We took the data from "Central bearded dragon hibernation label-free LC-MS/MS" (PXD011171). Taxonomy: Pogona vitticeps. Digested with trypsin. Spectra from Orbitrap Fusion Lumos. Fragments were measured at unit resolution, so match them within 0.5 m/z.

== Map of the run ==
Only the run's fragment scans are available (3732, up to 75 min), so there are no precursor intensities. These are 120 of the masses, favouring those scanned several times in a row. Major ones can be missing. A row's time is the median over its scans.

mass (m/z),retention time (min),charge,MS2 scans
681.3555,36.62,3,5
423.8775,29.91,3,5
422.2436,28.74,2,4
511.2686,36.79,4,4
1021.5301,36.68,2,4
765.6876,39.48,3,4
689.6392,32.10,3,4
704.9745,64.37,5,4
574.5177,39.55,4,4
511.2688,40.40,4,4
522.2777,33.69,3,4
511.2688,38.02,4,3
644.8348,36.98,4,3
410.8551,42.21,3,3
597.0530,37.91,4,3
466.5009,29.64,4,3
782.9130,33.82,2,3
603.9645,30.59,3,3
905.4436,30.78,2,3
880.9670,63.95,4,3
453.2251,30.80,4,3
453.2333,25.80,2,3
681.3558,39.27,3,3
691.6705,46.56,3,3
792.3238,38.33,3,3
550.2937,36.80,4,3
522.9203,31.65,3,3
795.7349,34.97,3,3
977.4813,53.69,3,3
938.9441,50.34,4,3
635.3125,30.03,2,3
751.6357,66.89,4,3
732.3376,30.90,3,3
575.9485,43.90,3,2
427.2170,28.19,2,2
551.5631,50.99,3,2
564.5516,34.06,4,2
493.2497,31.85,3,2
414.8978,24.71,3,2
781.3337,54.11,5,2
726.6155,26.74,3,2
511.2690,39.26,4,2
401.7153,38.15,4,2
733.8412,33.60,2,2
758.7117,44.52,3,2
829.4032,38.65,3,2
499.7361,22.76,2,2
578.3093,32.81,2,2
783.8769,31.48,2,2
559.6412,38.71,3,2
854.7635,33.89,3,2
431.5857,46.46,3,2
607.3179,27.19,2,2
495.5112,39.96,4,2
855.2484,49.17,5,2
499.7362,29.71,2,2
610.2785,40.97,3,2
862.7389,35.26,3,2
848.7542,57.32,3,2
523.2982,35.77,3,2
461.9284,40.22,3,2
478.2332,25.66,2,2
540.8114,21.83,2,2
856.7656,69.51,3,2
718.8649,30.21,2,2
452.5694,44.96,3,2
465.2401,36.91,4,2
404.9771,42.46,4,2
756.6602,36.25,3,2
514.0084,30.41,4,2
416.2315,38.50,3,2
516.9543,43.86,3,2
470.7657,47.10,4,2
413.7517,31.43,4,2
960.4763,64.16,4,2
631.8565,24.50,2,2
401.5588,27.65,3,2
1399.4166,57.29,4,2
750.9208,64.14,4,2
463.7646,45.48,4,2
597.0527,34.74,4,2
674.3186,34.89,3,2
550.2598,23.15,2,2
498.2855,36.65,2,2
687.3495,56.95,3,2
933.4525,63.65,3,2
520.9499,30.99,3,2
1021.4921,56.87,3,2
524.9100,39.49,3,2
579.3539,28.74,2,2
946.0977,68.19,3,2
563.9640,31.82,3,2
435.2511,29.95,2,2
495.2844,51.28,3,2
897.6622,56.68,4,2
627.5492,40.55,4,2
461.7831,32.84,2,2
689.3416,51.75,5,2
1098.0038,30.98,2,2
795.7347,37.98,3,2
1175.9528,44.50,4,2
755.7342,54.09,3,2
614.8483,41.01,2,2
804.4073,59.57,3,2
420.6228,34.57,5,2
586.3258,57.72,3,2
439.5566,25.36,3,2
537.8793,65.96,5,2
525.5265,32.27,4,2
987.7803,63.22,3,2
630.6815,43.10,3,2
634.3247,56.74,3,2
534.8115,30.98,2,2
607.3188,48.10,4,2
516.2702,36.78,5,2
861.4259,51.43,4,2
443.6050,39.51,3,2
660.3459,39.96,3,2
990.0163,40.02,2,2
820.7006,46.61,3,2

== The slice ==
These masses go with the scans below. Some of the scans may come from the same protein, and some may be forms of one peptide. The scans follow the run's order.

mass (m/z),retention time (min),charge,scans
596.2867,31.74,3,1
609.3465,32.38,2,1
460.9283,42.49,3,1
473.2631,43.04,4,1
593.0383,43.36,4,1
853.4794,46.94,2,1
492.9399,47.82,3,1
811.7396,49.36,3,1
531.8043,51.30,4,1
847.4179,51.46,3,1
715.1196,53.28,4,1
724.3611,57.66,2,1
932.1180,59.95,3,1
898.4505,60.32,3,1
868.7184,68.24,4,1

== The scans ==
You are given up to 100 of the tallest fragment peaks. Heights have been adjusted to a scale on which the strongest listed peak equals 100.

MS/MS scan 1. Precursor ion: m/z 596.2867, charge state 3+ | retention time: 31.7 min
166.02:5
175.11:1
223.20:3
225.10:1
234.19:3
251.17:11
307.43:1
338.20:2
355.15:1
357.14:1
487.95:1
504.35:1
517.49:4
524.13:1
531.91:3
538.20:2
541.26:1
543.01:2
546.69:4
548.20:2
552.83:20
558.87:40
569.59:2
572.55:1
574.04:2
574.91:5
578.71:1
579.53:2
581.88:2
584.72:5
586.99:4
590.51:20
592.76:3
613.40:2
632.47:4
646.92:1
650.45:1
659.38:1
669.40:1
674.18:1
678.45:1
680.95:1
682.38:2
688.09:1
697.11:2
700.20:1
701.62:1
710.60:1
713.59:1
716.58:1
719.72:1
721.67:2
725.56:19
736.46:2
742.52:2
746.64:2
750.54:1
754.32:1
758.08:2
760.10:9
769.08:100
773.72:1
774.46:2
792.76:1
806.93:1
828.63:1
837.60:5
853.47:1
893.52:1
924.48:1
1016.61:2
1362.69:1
Identified fragments: a(2) (223.20) | b(2) (251.17) | y(8)^2 (517.49) | y(14)-H2O^3 (552.83) | y(14)^3 (558.87) | y(9)^2 (581.88) | precursor-H2O^3 (590.51) | y(5) (613.40) | y(10)^2 (632.47) | y(11)^2 (697.11) | y(12)^2 (725.56) | y(13)-H2O^2 (760.10) | y(13)^2 (769.08) | y(14)^2 (837.60)
Best match: IHSGETEYQEPNRAR
Est. probability: 0.99
Source protein: receptor protein-tyrosine kinase (DDR1, A0A6J0VA85)

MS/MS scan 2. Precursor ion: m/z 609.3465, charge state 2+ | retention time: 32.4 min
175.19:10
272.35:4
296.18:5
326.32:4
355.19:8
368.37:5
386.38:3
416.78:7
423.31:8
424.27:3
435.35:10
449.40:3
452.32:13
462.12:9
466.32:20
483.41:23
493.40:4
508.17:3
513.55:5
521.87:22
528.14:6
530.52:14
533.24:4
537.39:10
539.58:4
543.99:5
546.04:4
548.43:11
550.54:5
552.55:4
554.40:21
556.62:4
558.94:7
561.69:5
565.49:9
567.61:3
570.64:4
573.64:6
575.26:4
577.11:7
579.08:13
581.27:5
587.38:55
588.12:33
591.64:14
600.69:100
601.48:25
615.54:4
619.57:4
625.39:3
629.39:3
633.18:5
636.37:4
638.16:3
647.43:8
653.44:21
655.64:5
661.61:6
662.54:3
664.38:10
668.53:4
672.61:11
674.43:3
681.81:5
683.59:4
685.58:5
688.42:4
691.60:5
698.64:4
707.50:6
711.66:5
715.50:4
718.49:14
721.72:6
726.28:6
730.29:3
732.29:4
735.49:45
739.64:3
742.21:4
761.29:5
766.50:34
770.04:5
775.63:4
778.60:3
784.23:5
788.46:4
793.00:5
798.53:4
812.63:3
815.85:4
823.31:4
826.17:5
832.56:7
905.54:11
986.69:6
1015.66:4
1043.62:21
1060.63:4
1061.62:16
Identified fragments: y(1) (175.19) | b(3) (296.18) | y(4) (386.38) | b(4)-NH3 (435.35) | b(4) (452.32) | y(9)^2 (462.12) | y(5)-NH3 (466.32) | y(5) (483.41) | y(10)^2 (530.52) | a(5) (537.39) | b(5)-NH3 (548.43) | y(6) (554.40) | b(5) (565.49) | precursor-H2O^2 (600.69) | b(6)-NH3 (647.43) | y(7) (653.44) | b(6) (664.38) | a(7) (707.50) | b(7)-NH3 (718.49) | b(7) (735.49) | y(8) (766.50) | b(8) (832.56) | y(9)-NH3 (905.54) | b(10) (986.69) | a(11) (1015.66) | b(11) (1043.62)
Best match: TGHRIVAPPGGR
Est. probability: 0.99
Source protein: Dihydropyrimidinase-related protein 1 isoform X1 (CRMP1, A0ABM5GHC8)

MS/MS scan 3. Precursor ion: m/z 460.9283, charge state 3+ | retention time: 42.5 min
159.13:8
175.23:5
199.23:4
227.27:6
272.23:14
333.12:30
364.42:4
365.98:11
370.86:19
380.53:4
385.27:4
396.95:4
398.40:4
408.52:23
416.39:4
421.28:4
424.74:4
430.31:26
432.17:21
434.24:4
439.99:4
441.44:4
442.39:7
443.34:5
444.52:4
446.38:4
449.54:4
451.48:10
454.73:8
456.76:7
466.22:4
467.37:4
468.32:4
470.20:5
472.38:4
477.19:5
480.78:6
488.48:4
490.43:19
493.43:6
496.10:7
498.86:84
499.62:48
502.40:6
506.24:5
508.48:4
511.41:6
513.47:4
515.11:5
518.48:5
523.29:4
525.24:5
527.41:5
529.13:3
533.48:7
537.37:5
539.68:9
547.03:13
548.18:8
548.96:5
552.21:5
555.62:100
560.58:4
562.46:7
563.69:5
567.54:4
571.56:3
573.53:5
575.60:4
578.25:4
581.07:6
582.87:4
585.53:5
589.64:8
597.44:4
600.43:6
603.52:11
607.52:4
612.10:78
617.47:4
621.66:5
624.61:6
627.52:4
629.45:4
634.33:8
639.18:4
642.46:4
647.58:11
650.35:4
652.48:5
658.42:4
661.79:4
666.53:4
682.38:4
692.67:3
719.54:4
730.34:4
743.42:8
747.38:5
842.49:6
Identified fragments: b(2) (159.13) | y(1) (175.23) | b(3) (272.23) | y(3) or y(8)^3 (333.12) | y(6)^2 (365.98) | y(9)^3 (370.86) | b(4) (385.27) | y(10)^3 (408.52) | y(7)^2 (430.31) | y(11)^3 (432.17) | y(8)^2 (498.86) | y(9)^2 (555.62) | y(10)^2 (612.10) | y(5) (617.47) | y(11)^2 (647.58)
Best match: SALLHEIQRGTR
Est. probability: 0.99
Source protein: WAS/WASL-interacting protein family member 3 isoform X1 (WIPF3, A0A6J0SM27)

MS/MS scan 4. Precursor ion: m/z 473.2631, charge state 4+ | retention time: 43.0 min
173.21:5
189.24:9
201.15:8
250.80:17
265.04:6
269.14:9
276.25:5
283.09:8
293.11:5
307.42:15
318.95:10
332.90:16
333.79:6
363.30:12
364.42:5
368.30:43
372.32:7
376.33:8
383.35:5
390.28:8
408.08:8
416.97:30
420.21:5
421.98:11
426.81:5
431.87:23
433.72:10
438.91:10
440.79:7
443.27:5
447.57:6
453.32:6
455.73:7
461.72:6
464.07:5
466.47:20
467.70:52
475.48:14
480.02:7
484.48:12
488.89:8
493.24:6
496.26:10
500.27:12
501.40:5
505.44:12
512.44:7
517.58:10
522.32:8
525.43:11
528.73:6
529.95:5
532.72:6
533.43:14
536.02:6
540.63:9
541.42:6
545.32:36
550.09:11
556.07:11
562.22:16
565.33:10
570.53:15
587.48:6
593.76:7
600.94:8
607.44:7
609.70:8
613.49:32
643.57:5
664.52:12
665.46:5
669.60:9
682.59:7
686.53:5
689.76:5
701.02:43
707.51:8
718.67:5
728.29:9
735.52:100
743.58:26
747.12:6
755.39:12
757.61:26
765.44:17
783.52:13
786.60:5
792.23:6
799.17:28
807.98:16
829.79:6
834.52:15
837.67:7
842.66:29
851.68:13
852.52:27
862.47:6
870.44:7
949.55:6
Relative to scan 2, this peptide measures about 672.34 Da heavier. The peaks in common include that scan's b(5), b(6) and b(7).
Identified fragments: y(2) (189.24) | y(3) (276.25) | b(6)^2 (332.90) | b(7)^2 (368.30) | b(8)^2 (416.97) | b(14)^3 (467.70) | b(11)^2 (522.32) | b(5) (565.33) | y(13)^2 (613.49) | b(6) (664.52) | b(6) iso1 (665.46) | b(14)^2 (701.02) | b(7) (735.52) | b(15)^2 (757.61) | b(16)-H2O^2 (799.17) | b(16)^2 (807.98) | b(17)-H2O^2 (842.66) | b(17)^2 (851.68)
Best match: TGHRIVAPPGGRSNITSLG
Est. probability: 0.99
Source protein: Dihydropyrimidinase-related protein 1 isoform X1 (CRMP1, A0ABM5GHC8)

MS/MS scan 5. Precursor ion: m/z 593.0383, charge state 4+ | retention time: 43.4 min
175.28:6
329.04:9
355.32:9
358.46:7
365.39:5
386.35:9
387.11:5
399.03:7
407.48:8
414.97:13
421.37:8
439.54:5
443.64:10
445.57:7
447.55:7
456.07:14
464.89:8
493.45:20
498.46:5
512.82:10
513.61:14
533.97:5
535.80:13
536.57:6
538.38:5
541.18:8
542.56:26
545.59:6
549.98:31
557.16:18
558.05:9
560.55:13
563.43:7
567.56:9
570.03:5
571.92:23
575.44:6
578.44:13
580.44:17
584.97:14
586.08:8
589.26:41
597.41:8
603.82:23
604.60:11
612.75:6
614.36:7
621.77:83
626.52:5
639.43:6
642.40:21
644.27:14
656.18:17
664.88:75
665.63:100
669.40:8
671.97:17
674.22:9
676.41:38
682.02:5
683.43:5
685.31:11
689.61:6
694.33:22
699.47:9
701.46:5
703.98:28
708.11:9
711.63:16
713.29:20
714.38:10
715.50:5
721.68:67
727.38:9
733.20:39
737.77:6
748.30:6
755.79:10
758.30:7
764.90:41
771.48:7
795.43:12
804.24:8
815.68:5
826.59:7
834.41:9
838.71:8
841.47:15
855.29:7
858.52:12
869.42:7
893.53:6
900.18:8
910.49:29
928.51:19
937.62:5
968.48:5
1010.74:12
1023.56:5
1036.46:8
Identified fragments: y(1) (175.28) | b(3) (365.39) | y(6)^2 (386.35) | b(8)^2 (464.89) | b(4) or y(8)^2 (493.45) | y(4) (542.56) | b(5) (580.44) | y(11)^2 (621.77) | y(5)-NH3 (639.43) | y(12)^2 (664.88) | b(6)-H2O (676.41) | b(6) (694.33) | y(13)^2 (721.68) | y(14)^2 (764.90) | y(6) (771.48) | y(15)^2 (838.71) | b(7) (841.47) | y(7)-NH3 (869.42) | b(8)-H2O (910.49) | b(8) (928.51) | b(9)-H2O (1023.56)
Best match: NLHQSNFSLSGAQVDDNNPRR
Est. probability: 0.99
Source protein: Dihydropyrimidinase-related protein 1 isoform X1 (CRMP1, A0ABM5GHC8)

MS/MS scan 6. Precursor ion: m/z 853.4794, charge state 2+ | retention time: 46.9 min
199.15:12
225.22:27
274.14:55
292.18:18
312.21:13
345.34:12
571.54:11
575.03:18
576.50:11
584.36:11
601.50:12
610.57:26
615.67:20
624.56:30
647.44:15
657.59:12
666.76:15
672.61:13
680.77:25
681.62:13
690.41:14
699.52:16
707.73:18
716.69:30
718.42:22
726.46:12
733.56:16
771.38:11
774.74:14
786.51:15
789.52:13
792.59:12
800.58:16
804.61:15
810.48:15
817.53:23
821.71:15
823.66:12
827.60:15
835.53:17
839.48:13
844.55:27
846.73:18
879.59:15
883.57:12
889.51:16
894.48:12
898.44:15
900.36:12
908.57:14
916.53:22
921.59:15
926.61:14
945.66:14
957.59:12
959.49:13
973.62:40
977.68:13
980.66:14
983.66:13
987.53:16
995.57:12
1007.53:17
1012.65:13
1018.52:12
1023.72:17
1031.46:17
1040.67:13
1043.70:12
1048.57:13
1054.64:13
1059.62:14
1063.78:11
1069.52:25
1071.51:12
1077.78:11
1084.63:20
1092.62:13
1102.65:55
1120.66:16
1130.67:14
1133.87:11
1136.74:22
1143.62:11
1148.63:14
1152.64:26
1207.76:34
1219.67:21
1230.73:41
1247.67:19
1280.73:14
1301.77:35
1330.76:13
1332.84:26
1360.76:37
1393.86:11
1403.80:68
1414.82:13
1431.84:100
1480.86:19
Identified fragments: b(3)-H2O (274.14) | b(3) (292.18) | y(5) or a(6) (576.50) | y(6) (647.44) | y(7) (718.42) | y(8) (817.53) | precursor-H2O^2 (844.55) | b(9) (889.51) | y(9) (916.53) | y(10) (973.62) | b(11) (1059.62) | y(11)-H2O (1084.63) | y(11) (1102.65) | b(12) (1130.67) | y(12) (1230.73) | y(13) (1301.77) | b(14) (1330.76) | y(14) (1414.82)
Best match: GFSIAKEGVVAAAEKTK
Est. probability: 0.99
Source protein: Gamma-synuclein (SNCG, A0A6J0ULM1)

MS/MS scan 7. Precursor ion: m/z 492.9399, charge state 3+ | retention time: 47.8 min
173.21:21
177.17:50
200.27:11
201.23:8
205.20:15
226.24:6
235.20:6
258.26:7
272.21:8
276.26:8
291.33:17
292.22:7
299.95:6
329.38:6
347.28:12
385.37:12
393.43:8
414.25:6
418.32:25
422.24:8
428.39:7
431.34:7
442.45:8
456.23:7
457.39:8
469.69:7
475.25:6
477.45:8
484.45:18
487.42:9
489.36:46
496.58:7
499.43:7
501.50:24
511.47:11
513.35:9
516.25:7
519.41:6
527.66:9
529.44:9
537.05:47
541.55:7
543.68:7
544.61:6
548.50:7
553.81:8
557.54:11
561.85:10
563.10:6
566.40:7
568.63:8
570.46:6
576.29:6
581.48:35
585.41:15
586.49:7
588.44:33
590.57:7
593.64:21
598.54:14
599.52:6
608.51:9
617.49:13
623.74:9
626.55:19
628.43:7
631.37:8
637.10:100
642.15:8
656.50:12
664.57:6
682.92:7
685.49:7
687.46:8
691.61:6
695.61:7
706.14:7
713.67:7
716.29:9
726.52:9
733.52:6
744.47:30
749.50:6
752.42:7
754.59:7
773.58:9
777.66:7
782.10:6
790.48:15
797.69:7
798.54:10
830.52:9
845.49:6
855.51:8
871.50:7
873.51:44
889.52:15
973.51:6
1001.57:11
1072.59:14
Relative to scan 6, the neutral mass is about 229.15 Da lighter. Recurring here: scan 6's b(9). Shifted by that mass: that scan's y(6) to 418.32 (y(4) here), y(7) to 489.36 (y(5) here), y(8) to 588.44 (y(6) here), y(9) to 687.46 (y(7) here), y(10) to 744.47 (y(8) here).
Identified fragments: a(2) (177.17) | b(2) (205.20) | y(2)-H2O (258.26) | y(2) (276.26) | y(3) (347.28) | y(4) (418.32) | y(5) (489.36) | y(10)^2 (501.50) | y(11)^2 (537.05) | y(6) (588.44) | y(12)^2 (593.64) | y(13)^2 (637.10) | y(7) (687.46) | y(8)-H2O (726.52) | b(7) (733.52) | y(8) (744.47) | b(8) (790.48) | b(9)-H2O (871.50) | y(9) (873.51) | b(9) (889.52) | y(10) (1001.57) | y(11) (1072.59)
Best match: GFSIAKEGVVAAAEK
Est. probability: 0.99
Source protein: Gamma-synuclein (SNCG, A0A6J0ULM1)

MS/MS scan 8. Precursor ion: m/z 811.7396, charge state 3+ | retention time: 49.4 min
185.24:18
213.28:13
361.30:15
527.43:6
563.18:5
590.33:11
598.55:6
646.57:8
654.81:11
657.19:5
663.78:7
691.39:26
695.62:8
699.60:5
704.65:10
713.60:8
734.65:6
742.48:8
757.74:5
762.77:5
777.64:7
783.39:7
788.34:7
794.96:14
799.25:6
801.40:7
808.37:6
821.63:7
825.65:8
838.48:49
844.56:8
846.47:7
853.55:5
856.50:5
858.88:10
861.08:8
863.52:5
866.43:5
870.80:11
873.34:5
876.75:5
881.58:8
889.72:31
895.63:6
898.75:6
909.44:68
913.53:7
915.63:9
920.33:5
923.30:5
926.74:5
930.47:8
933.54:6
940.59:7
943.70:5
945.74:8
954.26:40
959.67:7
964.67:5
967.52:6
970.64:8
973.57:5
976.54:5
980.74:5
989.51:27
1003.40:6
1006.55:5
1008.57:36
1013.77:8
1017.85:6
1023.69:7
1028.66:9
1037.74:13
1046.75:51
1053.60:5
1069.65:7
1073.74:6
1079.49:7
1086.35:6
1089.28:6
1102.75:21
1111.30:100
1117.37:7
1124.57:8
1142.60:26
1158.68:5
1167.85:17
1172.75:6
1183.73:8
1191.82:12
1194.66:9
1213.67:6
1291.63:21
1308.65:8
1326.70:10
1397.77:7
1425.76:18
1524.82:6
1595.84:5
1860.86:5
Identified fragments: a(2) (185.24) | b(2) (213.28) | y(3) (361.30) | b(5) (527.43) | y(5) (590.33) | y(12)^2 (646.57) | y(6) (691.39) | b(14)-H2O^2 (704.65) | b(14)^2 (713.60) | y(15)^2 (825.65) | y(7) (838.48) | y(16)^2 (861.08) | y(17)^2 (889.72) | y(8) (909.44) | b(9) (940.59) | y(18)^2 (954.26) | b(19)-H2O^2 (970.64) | y(19)^2 (989.51) | y(9) (1008.57) | y(20)^2 (1046.75) | y(21)^2 (1111.30) | b(11)-H2O (1124.57) | b(11) (1142.60) | y(22)^2 (1167.85) | y(11) (1194.66) | y(12) (1291.63) | b(13) (1326.70) | b(14) (1425.76) | b(15) (1524.82) | b(16) (1595.84)
Best match: VLENAEGARTTPSVVAFTNDGER
Est. probability: 0.99
Source protein: Stress-70 protein, mitochondrial (HSPA9, A0A6J0TP95)

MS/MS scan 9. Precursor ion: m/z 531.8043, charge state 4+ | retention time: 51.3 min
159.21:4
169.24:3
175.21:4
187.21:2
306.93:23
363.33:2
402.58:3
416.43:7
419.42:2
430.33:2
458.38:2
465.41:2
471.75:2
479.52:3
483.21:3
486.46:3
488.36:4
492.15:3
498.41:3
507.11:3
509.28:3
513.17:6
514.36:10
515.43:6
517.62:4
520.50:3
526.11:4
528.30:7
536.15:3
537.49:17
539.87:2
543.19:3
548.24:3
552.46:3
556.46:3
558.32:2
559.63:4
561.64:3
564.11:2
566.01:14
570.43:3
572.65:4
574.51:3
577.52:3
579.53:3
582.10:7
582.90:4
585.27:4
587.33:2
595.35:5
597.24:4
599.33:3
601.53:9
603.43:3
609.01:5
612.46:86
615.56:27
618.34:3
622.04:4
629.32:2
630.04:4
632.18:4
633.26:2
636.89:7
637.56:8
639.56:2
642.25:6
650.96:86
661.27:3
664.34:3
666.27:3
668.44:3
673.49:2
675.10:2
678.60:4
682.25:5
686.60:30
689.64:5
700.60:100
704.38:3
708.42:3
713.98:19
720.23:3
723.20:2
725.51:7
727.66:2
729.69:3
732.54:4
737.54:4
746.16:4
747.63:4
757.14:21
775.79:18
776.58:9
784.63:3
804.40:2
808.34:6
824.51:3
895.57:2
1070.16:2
Identified fragments: y(5)^2 (306.93) | y(3) (416.43) | b(10)^2 (537.49) | b(11)^2 (566.01) | y(5) (612.46) | b(12)^2 (615.56) | b(13)^2 (650.96) | b(14)^2 (700.60) | y(6) (725.51) | b(15)^2 (757.14) | y(8) (895.57)
Best match: TTRREGVSADGVAVIPVLQR
Est. probability: 0.99
Source protein: ADP-sugar pyrophosphatase (NUDT5, A0A6J0U0K5)

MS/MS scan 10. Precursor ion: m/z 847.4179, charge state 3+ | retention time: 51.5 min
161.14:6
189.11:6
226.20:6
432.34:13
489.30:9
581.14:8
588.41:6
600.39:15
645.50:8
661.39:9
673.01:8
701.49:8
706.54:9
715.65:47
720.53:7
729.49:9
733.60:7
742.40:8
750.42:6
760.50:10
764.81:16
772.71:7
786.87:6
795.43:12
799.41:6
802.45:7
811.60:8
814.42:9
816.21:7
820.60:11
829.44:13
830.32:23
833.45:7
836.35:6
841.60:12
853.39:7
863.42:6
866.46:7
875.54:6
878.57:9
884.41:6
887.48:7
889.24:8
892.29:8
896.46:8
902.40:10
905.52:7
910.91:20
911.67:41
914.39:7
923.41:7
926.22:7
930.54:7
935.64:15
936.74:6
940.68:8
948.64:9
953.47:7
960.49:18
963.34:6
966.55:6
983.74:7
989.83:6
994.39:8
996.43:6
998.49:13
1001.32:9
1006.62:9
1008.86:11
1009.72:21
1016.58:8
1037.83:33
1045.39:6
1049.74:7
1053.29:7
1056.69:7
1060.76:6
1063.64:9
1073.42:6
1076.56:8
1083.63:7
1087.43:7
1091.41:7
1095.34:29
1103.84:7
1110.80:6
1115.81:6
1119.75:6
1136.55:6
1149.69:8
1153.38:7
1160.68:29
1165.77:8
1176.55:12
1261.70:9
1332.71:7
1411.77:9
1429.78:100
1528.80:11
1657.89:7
Identified fragments: a(2) (161.14) | b(2) (189.11) | y(4) (432.34) | y(6) (600.39) | y(7) (701.49) | y(14)-H2O^2 (706.54) | y(14)^2 (715.65) | y(15)^2 (764.81) | y(16)-H2O^2 (820.60) | y(16)^2 (829.44) | precursor-H2O^3 (841.60) | y(17)^2 (910.91) | y(9) (935.64) | y(9) iso1 (936.74) | y(18)^2 (960.49) | b(9)-H2O (994.39) | y(20)^2 (1037.83) | y(10) (1063.64) | y(21)^2 (1095.34) | y(11) (1160.68) | y(22)^2 (1176.55) | y(12) (1261.70) | y(13) (1332.71) | y(14)-H2O (1411.77) | y(14) (1429.78) | y(15) (1528.80) | y(16) (1657.89)
Best match: GMYDGPVYEVPATPKYATPAPSTK
Est. probability: 0.99
Source protein: Dihydropyrimidinase-related protein 1 isoform X1 (CRMP1, A0ABM5GHC8)

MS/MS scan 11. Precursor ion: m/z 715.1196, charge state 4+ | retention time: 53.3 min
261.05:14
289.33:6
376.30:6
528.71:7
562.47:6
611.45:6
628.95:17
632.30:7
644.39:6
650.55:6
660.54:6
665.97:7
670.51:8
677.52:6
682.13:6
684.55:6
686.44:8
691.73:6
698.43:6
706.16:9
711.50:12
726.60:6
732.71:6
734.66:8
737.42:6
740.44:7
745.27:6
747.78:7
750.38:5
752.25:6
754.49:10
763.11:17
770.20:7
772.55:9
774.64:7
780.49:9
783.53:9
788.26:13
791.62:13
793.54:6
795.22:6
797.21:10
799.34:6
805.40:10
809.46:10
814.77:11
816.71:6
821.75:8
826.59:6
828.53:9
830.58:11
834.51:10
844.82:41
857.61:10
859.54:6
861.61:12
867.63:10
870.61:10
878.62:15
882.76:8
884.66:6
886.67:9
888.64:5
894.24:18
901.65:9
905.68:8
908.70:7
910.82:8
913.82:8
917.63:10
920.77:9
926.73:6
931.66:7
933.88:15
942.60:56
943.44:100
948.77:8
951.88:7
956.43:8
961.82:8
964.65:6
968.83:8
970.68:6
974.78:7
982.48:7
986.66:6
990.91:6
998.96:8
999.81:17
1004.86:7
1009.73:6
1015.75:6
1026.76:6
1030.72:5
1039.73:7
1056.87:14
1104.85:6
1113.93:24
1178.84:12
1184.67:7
Identified fragments: y(17)^3 (628.95) | b(5) (632.30) | y(14)^2 (763.11) | y(7) (828.53) | y(15)^2 (844.82) | y(23)^3 (857.61) | y(16)^2 (894.24) | y(17)^2 (942.60) | y(18)^2 (998.96) | y(19)^2 (1056.87) | y(20)^2 (1113.93) | y(11) (1184.67)
Best match: TWNTENDLPVYLARPGTTAQTPRQK
Est. probability: 0.99
Source protein: Dihydropyrimidinase-related protein 1 isoform X1 (CRMP1, A0ABM5GHC8)

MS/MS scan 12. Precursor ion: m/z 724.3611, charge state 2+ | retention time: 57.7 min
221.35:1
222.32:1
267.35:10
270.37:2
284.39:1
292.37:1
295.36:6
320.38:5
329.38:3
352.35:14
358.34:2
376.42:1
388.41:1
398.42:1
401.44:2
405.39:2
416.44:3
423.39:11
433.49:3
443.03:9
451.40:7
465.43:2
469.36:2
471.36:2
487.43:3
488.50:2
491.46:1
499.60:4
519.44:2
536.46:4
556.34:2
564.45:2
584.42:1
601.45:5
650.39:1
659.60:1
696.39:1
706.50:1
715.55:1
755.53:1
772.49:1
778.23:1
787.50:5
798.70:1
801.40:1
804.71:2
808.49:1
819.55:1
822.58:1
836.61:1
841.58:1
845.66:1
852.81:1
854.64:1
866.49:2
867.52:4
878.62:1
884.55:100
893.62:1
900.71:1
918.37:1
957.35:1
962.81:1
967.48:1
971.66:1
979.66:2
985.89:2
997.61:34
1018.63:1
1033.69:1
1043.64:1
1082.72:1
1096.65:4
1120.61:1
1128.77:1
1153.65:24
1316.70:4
Identified fragments: a(2) (267.35) | b(2) (295.36) | y(3) (329.38) | b(3) (352.35) | y(4) (416.44) | a(4) (423.39) | b(4)-H2O (433.49) | y(8)^2 (443.03) | b(4) (451.40) | y(5) (487.43) | y(9)^2 (499.60) | a(5) (536.46) | b(5) (564.45) | y(6) (601.45) | y(7) (787.50) | y(8)-NH3 (867.52) | y(8) (884.55) | y(9)-H2O (979.66) | y(9) (997.61) | y(10) (1096.65) | y(11) (1153.65) | y(12) (1316.70)
Best match: MYGVLPWNASPGR
Est. probability: 0.99
Source protein: Myelin proteolipid protein isoform X1 (PLP1, A0ABM5EVG8)

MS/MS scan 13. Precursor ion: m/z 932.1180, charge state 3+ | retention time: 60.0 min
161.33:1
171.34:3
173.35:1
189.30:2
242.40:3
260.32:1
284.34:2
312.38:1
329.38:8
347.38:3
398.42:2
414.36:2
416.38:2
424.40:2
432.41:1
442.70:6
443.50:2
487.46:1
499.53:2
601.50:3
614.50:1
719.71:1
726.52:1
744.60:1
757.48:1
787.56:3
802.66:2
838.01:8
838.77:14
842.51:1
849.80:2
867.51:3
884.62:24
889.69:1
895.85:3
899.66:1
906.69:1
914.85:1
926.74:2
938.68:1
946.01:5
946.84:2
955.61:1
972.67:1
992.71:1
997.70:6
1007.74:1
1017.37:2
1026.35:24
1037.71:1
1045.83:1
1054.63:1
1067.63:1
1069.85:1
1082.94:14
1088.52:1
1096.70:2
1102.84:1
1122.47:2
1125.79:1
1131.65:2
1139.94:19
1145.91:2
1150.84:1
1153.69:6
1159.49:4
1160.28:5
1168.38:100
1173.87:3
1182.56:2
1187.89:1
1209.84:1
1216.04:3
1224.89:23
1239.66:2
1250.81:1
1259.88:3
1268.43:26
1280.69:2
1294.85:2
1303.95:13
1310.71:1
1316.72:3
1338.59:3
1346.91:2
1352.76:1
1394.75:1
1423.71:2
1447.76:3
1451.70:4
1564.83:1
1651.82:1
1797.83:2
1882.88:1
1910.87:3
Relative to scan 12, the neutral mass is about 1346.62 Da heavier. The peaks in common include that scan's y(3), y(6), y(7), y(8), y(9), y(11) and y(12).
Identified fragments: b(2)-H2O (171.34) | b(2) (189.30) | b(3)-H2O (242.40) | y(3) (329.38) | b(4) (347.38) | y(6) (601.50) | y(7) (787.56) | y(15)^2 (838.01) | y(8)-NH3 (867.51) | y(8) (884.62) | y(16)^2 (895.85) | y(17)^2 (946.01) | y(9) (997.70) | y(18)-H2O^2 (1017.37) | y(18)^2 (1026.35) | y(19)^2 (1082.94) | y(20)^2 (1139.94) | y(11) (1153.69) | y(21)^2 (1168.38) | y(22)^2 or b(23)-H2O^2 (1224.89) | y(23)^2 (1268.43) | y(24)-H2O^2 (1294.85) | y(24)^2 (1303.95) | y(12) (1316.72) | y(13) (1447.76)
Best match: TSASIGNLC(+57.02)TDARMYGVLPWNASPGR
Est. probability: 0.99
Source protein: Myelin proteolipid protein isoform X1 (PLP1, A0ABM5EVG8)

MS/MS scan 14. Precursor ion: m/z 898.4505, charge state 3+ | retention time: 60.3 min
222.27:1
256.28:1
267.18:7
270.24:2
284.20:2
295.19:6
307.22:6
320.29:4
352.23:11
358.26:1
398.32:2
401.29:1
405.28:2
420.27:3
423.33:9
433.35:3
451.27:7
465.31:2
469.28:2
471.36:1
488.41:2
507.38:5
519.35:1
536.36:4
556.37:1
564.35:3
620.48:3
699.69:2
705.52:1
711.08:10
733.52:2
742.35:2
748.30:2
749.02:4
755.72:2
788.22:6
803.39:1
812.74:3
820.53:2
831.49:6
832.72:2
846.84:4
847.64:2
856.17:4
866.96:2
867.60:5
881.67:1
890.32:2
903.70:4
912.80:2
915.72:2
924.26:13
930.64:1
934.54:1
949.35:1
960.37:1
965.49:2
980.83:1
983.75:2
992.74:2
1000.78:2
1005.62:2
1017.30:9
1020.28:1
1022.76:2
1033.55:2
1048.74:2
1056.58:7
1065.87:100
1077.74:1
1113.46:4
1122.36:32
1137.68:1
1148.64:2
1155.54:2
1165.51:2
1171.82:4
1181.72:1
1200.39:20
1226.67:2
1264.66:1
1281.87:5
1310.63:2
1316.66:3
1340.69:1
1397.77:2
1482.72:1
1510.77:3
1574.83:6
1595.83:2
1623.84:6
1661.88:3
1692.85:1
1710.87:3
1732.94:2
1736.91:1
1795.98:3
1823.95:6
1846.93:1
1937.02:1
Relative to scan 12, this peptide measures about 1245.62 Da heavier. The peaks in common include that scan's b(2), b(3), b(4) and b(5). Moved by the same mass, divided by the ion's charge: scan 12's y(3) to 1574.83 (y(14) here), y(4) to 1661.88 (y(15) here), y(5) to 1732.94 (y(16) here), y(8)^2 to 1065.87 (y(19)^2 here), y(9)^2 to 1122.36 (y(20)^2 here).
Identified fragments: a(2) (267.18) | b(2) (295.19) | y(2) (307.22) | b(3) (352.23) | y(3) (420.27) | a(4) (423.33) | b(4)-H2O (433.35) | b(4) (451.27) | y(4) (507.38) | a(5) (536.36) | b(5) (564.35) | y(5) (620.48) | y(12)^2 or y(19)^3 (711.08) | y(14)^2 (788.22) | y(7) (820.53) | y(15)^2 (831.49) | y(16)^2 (866.96) | y(17)^2 (924.26) | y(9) (1005.62) | y(18)^2 (1017.30) | y(19)-H2O^2 (1056.58) | y(19)^2 (1065.87) | y(20)^2 (1122.36) | y(21)^2 (1171.82) | y(22)^2 (1200.39) | y(23)^2 (1281.87) | b(14)-H2O (1510.77) | y(14) (1574.83) | y(15) (1661.88) | y(16) (1732.94)
Best match: MYGVLPWNASPGRVC(+57.02)GQSLLSIC(+57.02)K
Est. probability: 0.99
Source protein: Myelin proteolipid protein isoform X1 (PLP1, A0ABM5EVG8)

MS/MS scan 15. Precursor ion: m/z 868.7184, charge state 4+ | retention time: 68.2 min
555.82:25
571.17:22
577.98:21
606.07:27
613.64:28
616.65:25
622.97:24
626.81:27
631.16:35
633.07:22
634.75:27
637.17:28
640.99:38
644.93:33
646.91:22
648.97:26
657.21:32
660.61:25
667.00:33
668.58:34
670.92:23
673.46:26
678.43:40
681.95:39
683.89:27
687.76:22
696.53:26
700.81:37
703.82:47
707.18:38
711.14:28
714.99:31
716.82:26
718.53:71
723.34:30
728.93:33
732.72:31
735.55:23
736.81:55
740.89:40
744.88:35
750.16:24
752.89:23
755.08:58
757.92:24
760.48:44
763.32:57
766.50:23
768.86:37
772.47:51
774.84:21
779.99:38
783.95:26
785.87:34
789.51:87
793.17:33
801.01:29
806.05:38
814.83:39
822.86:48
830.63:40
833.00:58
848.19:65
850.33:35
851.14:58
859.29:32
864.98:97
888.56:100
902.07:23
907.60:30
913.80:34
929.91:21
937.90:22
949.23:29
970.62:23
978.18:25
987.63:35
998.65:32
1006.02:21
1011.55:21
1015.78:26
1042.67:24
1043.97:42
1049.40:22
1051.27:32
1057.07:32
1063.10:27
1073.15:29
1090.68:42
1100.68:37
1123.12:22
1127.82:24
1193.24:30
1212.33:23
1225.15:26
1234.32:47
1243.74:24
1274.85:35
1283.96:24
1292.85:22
Identified fragments: y(7) (718.53) | y(8) (789.51) | y(9) (888.56) | y(10)-NH3 (970.62) | y(10) (987.63) | y(13) (1274.85) | b(25)^2 (1292.85)
Best match: EGVVQSVTSVAEKTKEQANLVGETVVASVNTVAK
Est. probability: 0.90
Source protein: Gamma-synuclein (SNCG, A0A6J0ULM1)

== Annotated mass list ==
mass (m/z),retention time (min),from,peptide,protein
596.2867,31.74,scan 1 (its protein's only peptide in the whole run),IHSGETEYQEPNRAR,DDR1 (rests on one peptide)
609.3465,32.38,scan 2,TGHRIVAPPGGR,CRMP1
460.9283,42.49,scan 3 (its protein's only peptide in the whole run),SALLHEIQRGTR,WIPF3 (rests on one peptide)
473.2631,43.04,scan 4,TGHRIVAPPGGRSNITSLG,CRMP1
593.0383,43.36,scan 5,NLHQSNFSLSGAQVDDNNPRR,CRMP1
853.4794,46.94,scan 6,GFSIAKEGVVAAAEKTK,SNCG
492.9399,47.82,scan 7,GFSIAKEGVVAAAEK,SNCG
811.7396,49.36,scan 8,VLENAEGARTTPSVVAFTNDGER,HSPA9
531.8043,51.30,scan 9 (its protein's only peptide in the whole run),TTRREGVSADGVAVIPVLQR,NUDT5 (rests on one peptide)
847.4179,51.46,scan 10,GMYDGPVYEVPATPKYATPAPSTK,CRMP1
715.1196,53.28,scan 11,TWNTENDLPVYLARPGTTAQTPRQK,CRMP1
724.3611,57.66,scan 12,MYGVLPWNASPGR,PLP1
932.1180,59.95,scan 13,TSASIGNLC(+57.02)TDARMYGVLPWNASPGR,PLP1
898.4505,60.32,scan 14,MYGVLPWNASPGRVC(+57.02)GQSLLSIC(+57.02)K,PLP1
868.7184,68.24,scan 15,EGVVQSVTSVAEKTKEQANLVGETVVASVNTVAK,SNCG

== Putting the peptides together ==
- Scans 2, 4, 5, 10 and 11: 5 peptides of Dihydropyrimidinase-related protein 1 isoform X1 (CRMP1, A0ABM5GHC8). These scans cover residues 7-31, 611-634 and 647-686 of its 686 residues.
- Scans 6, 7 and 15: 3 peptides of Gamma-synuclein (SNCG, A0A6J0ULM1). These scans cover residues 7-23 and 46-79 of its 134 residues.
- Scans 12, 13 and 14: 3 peptides of Myelin proteolipid protein isoform X1 (PLP1, A0ABM5EVG8). These scans cover residues 229-265 of its 313 residues.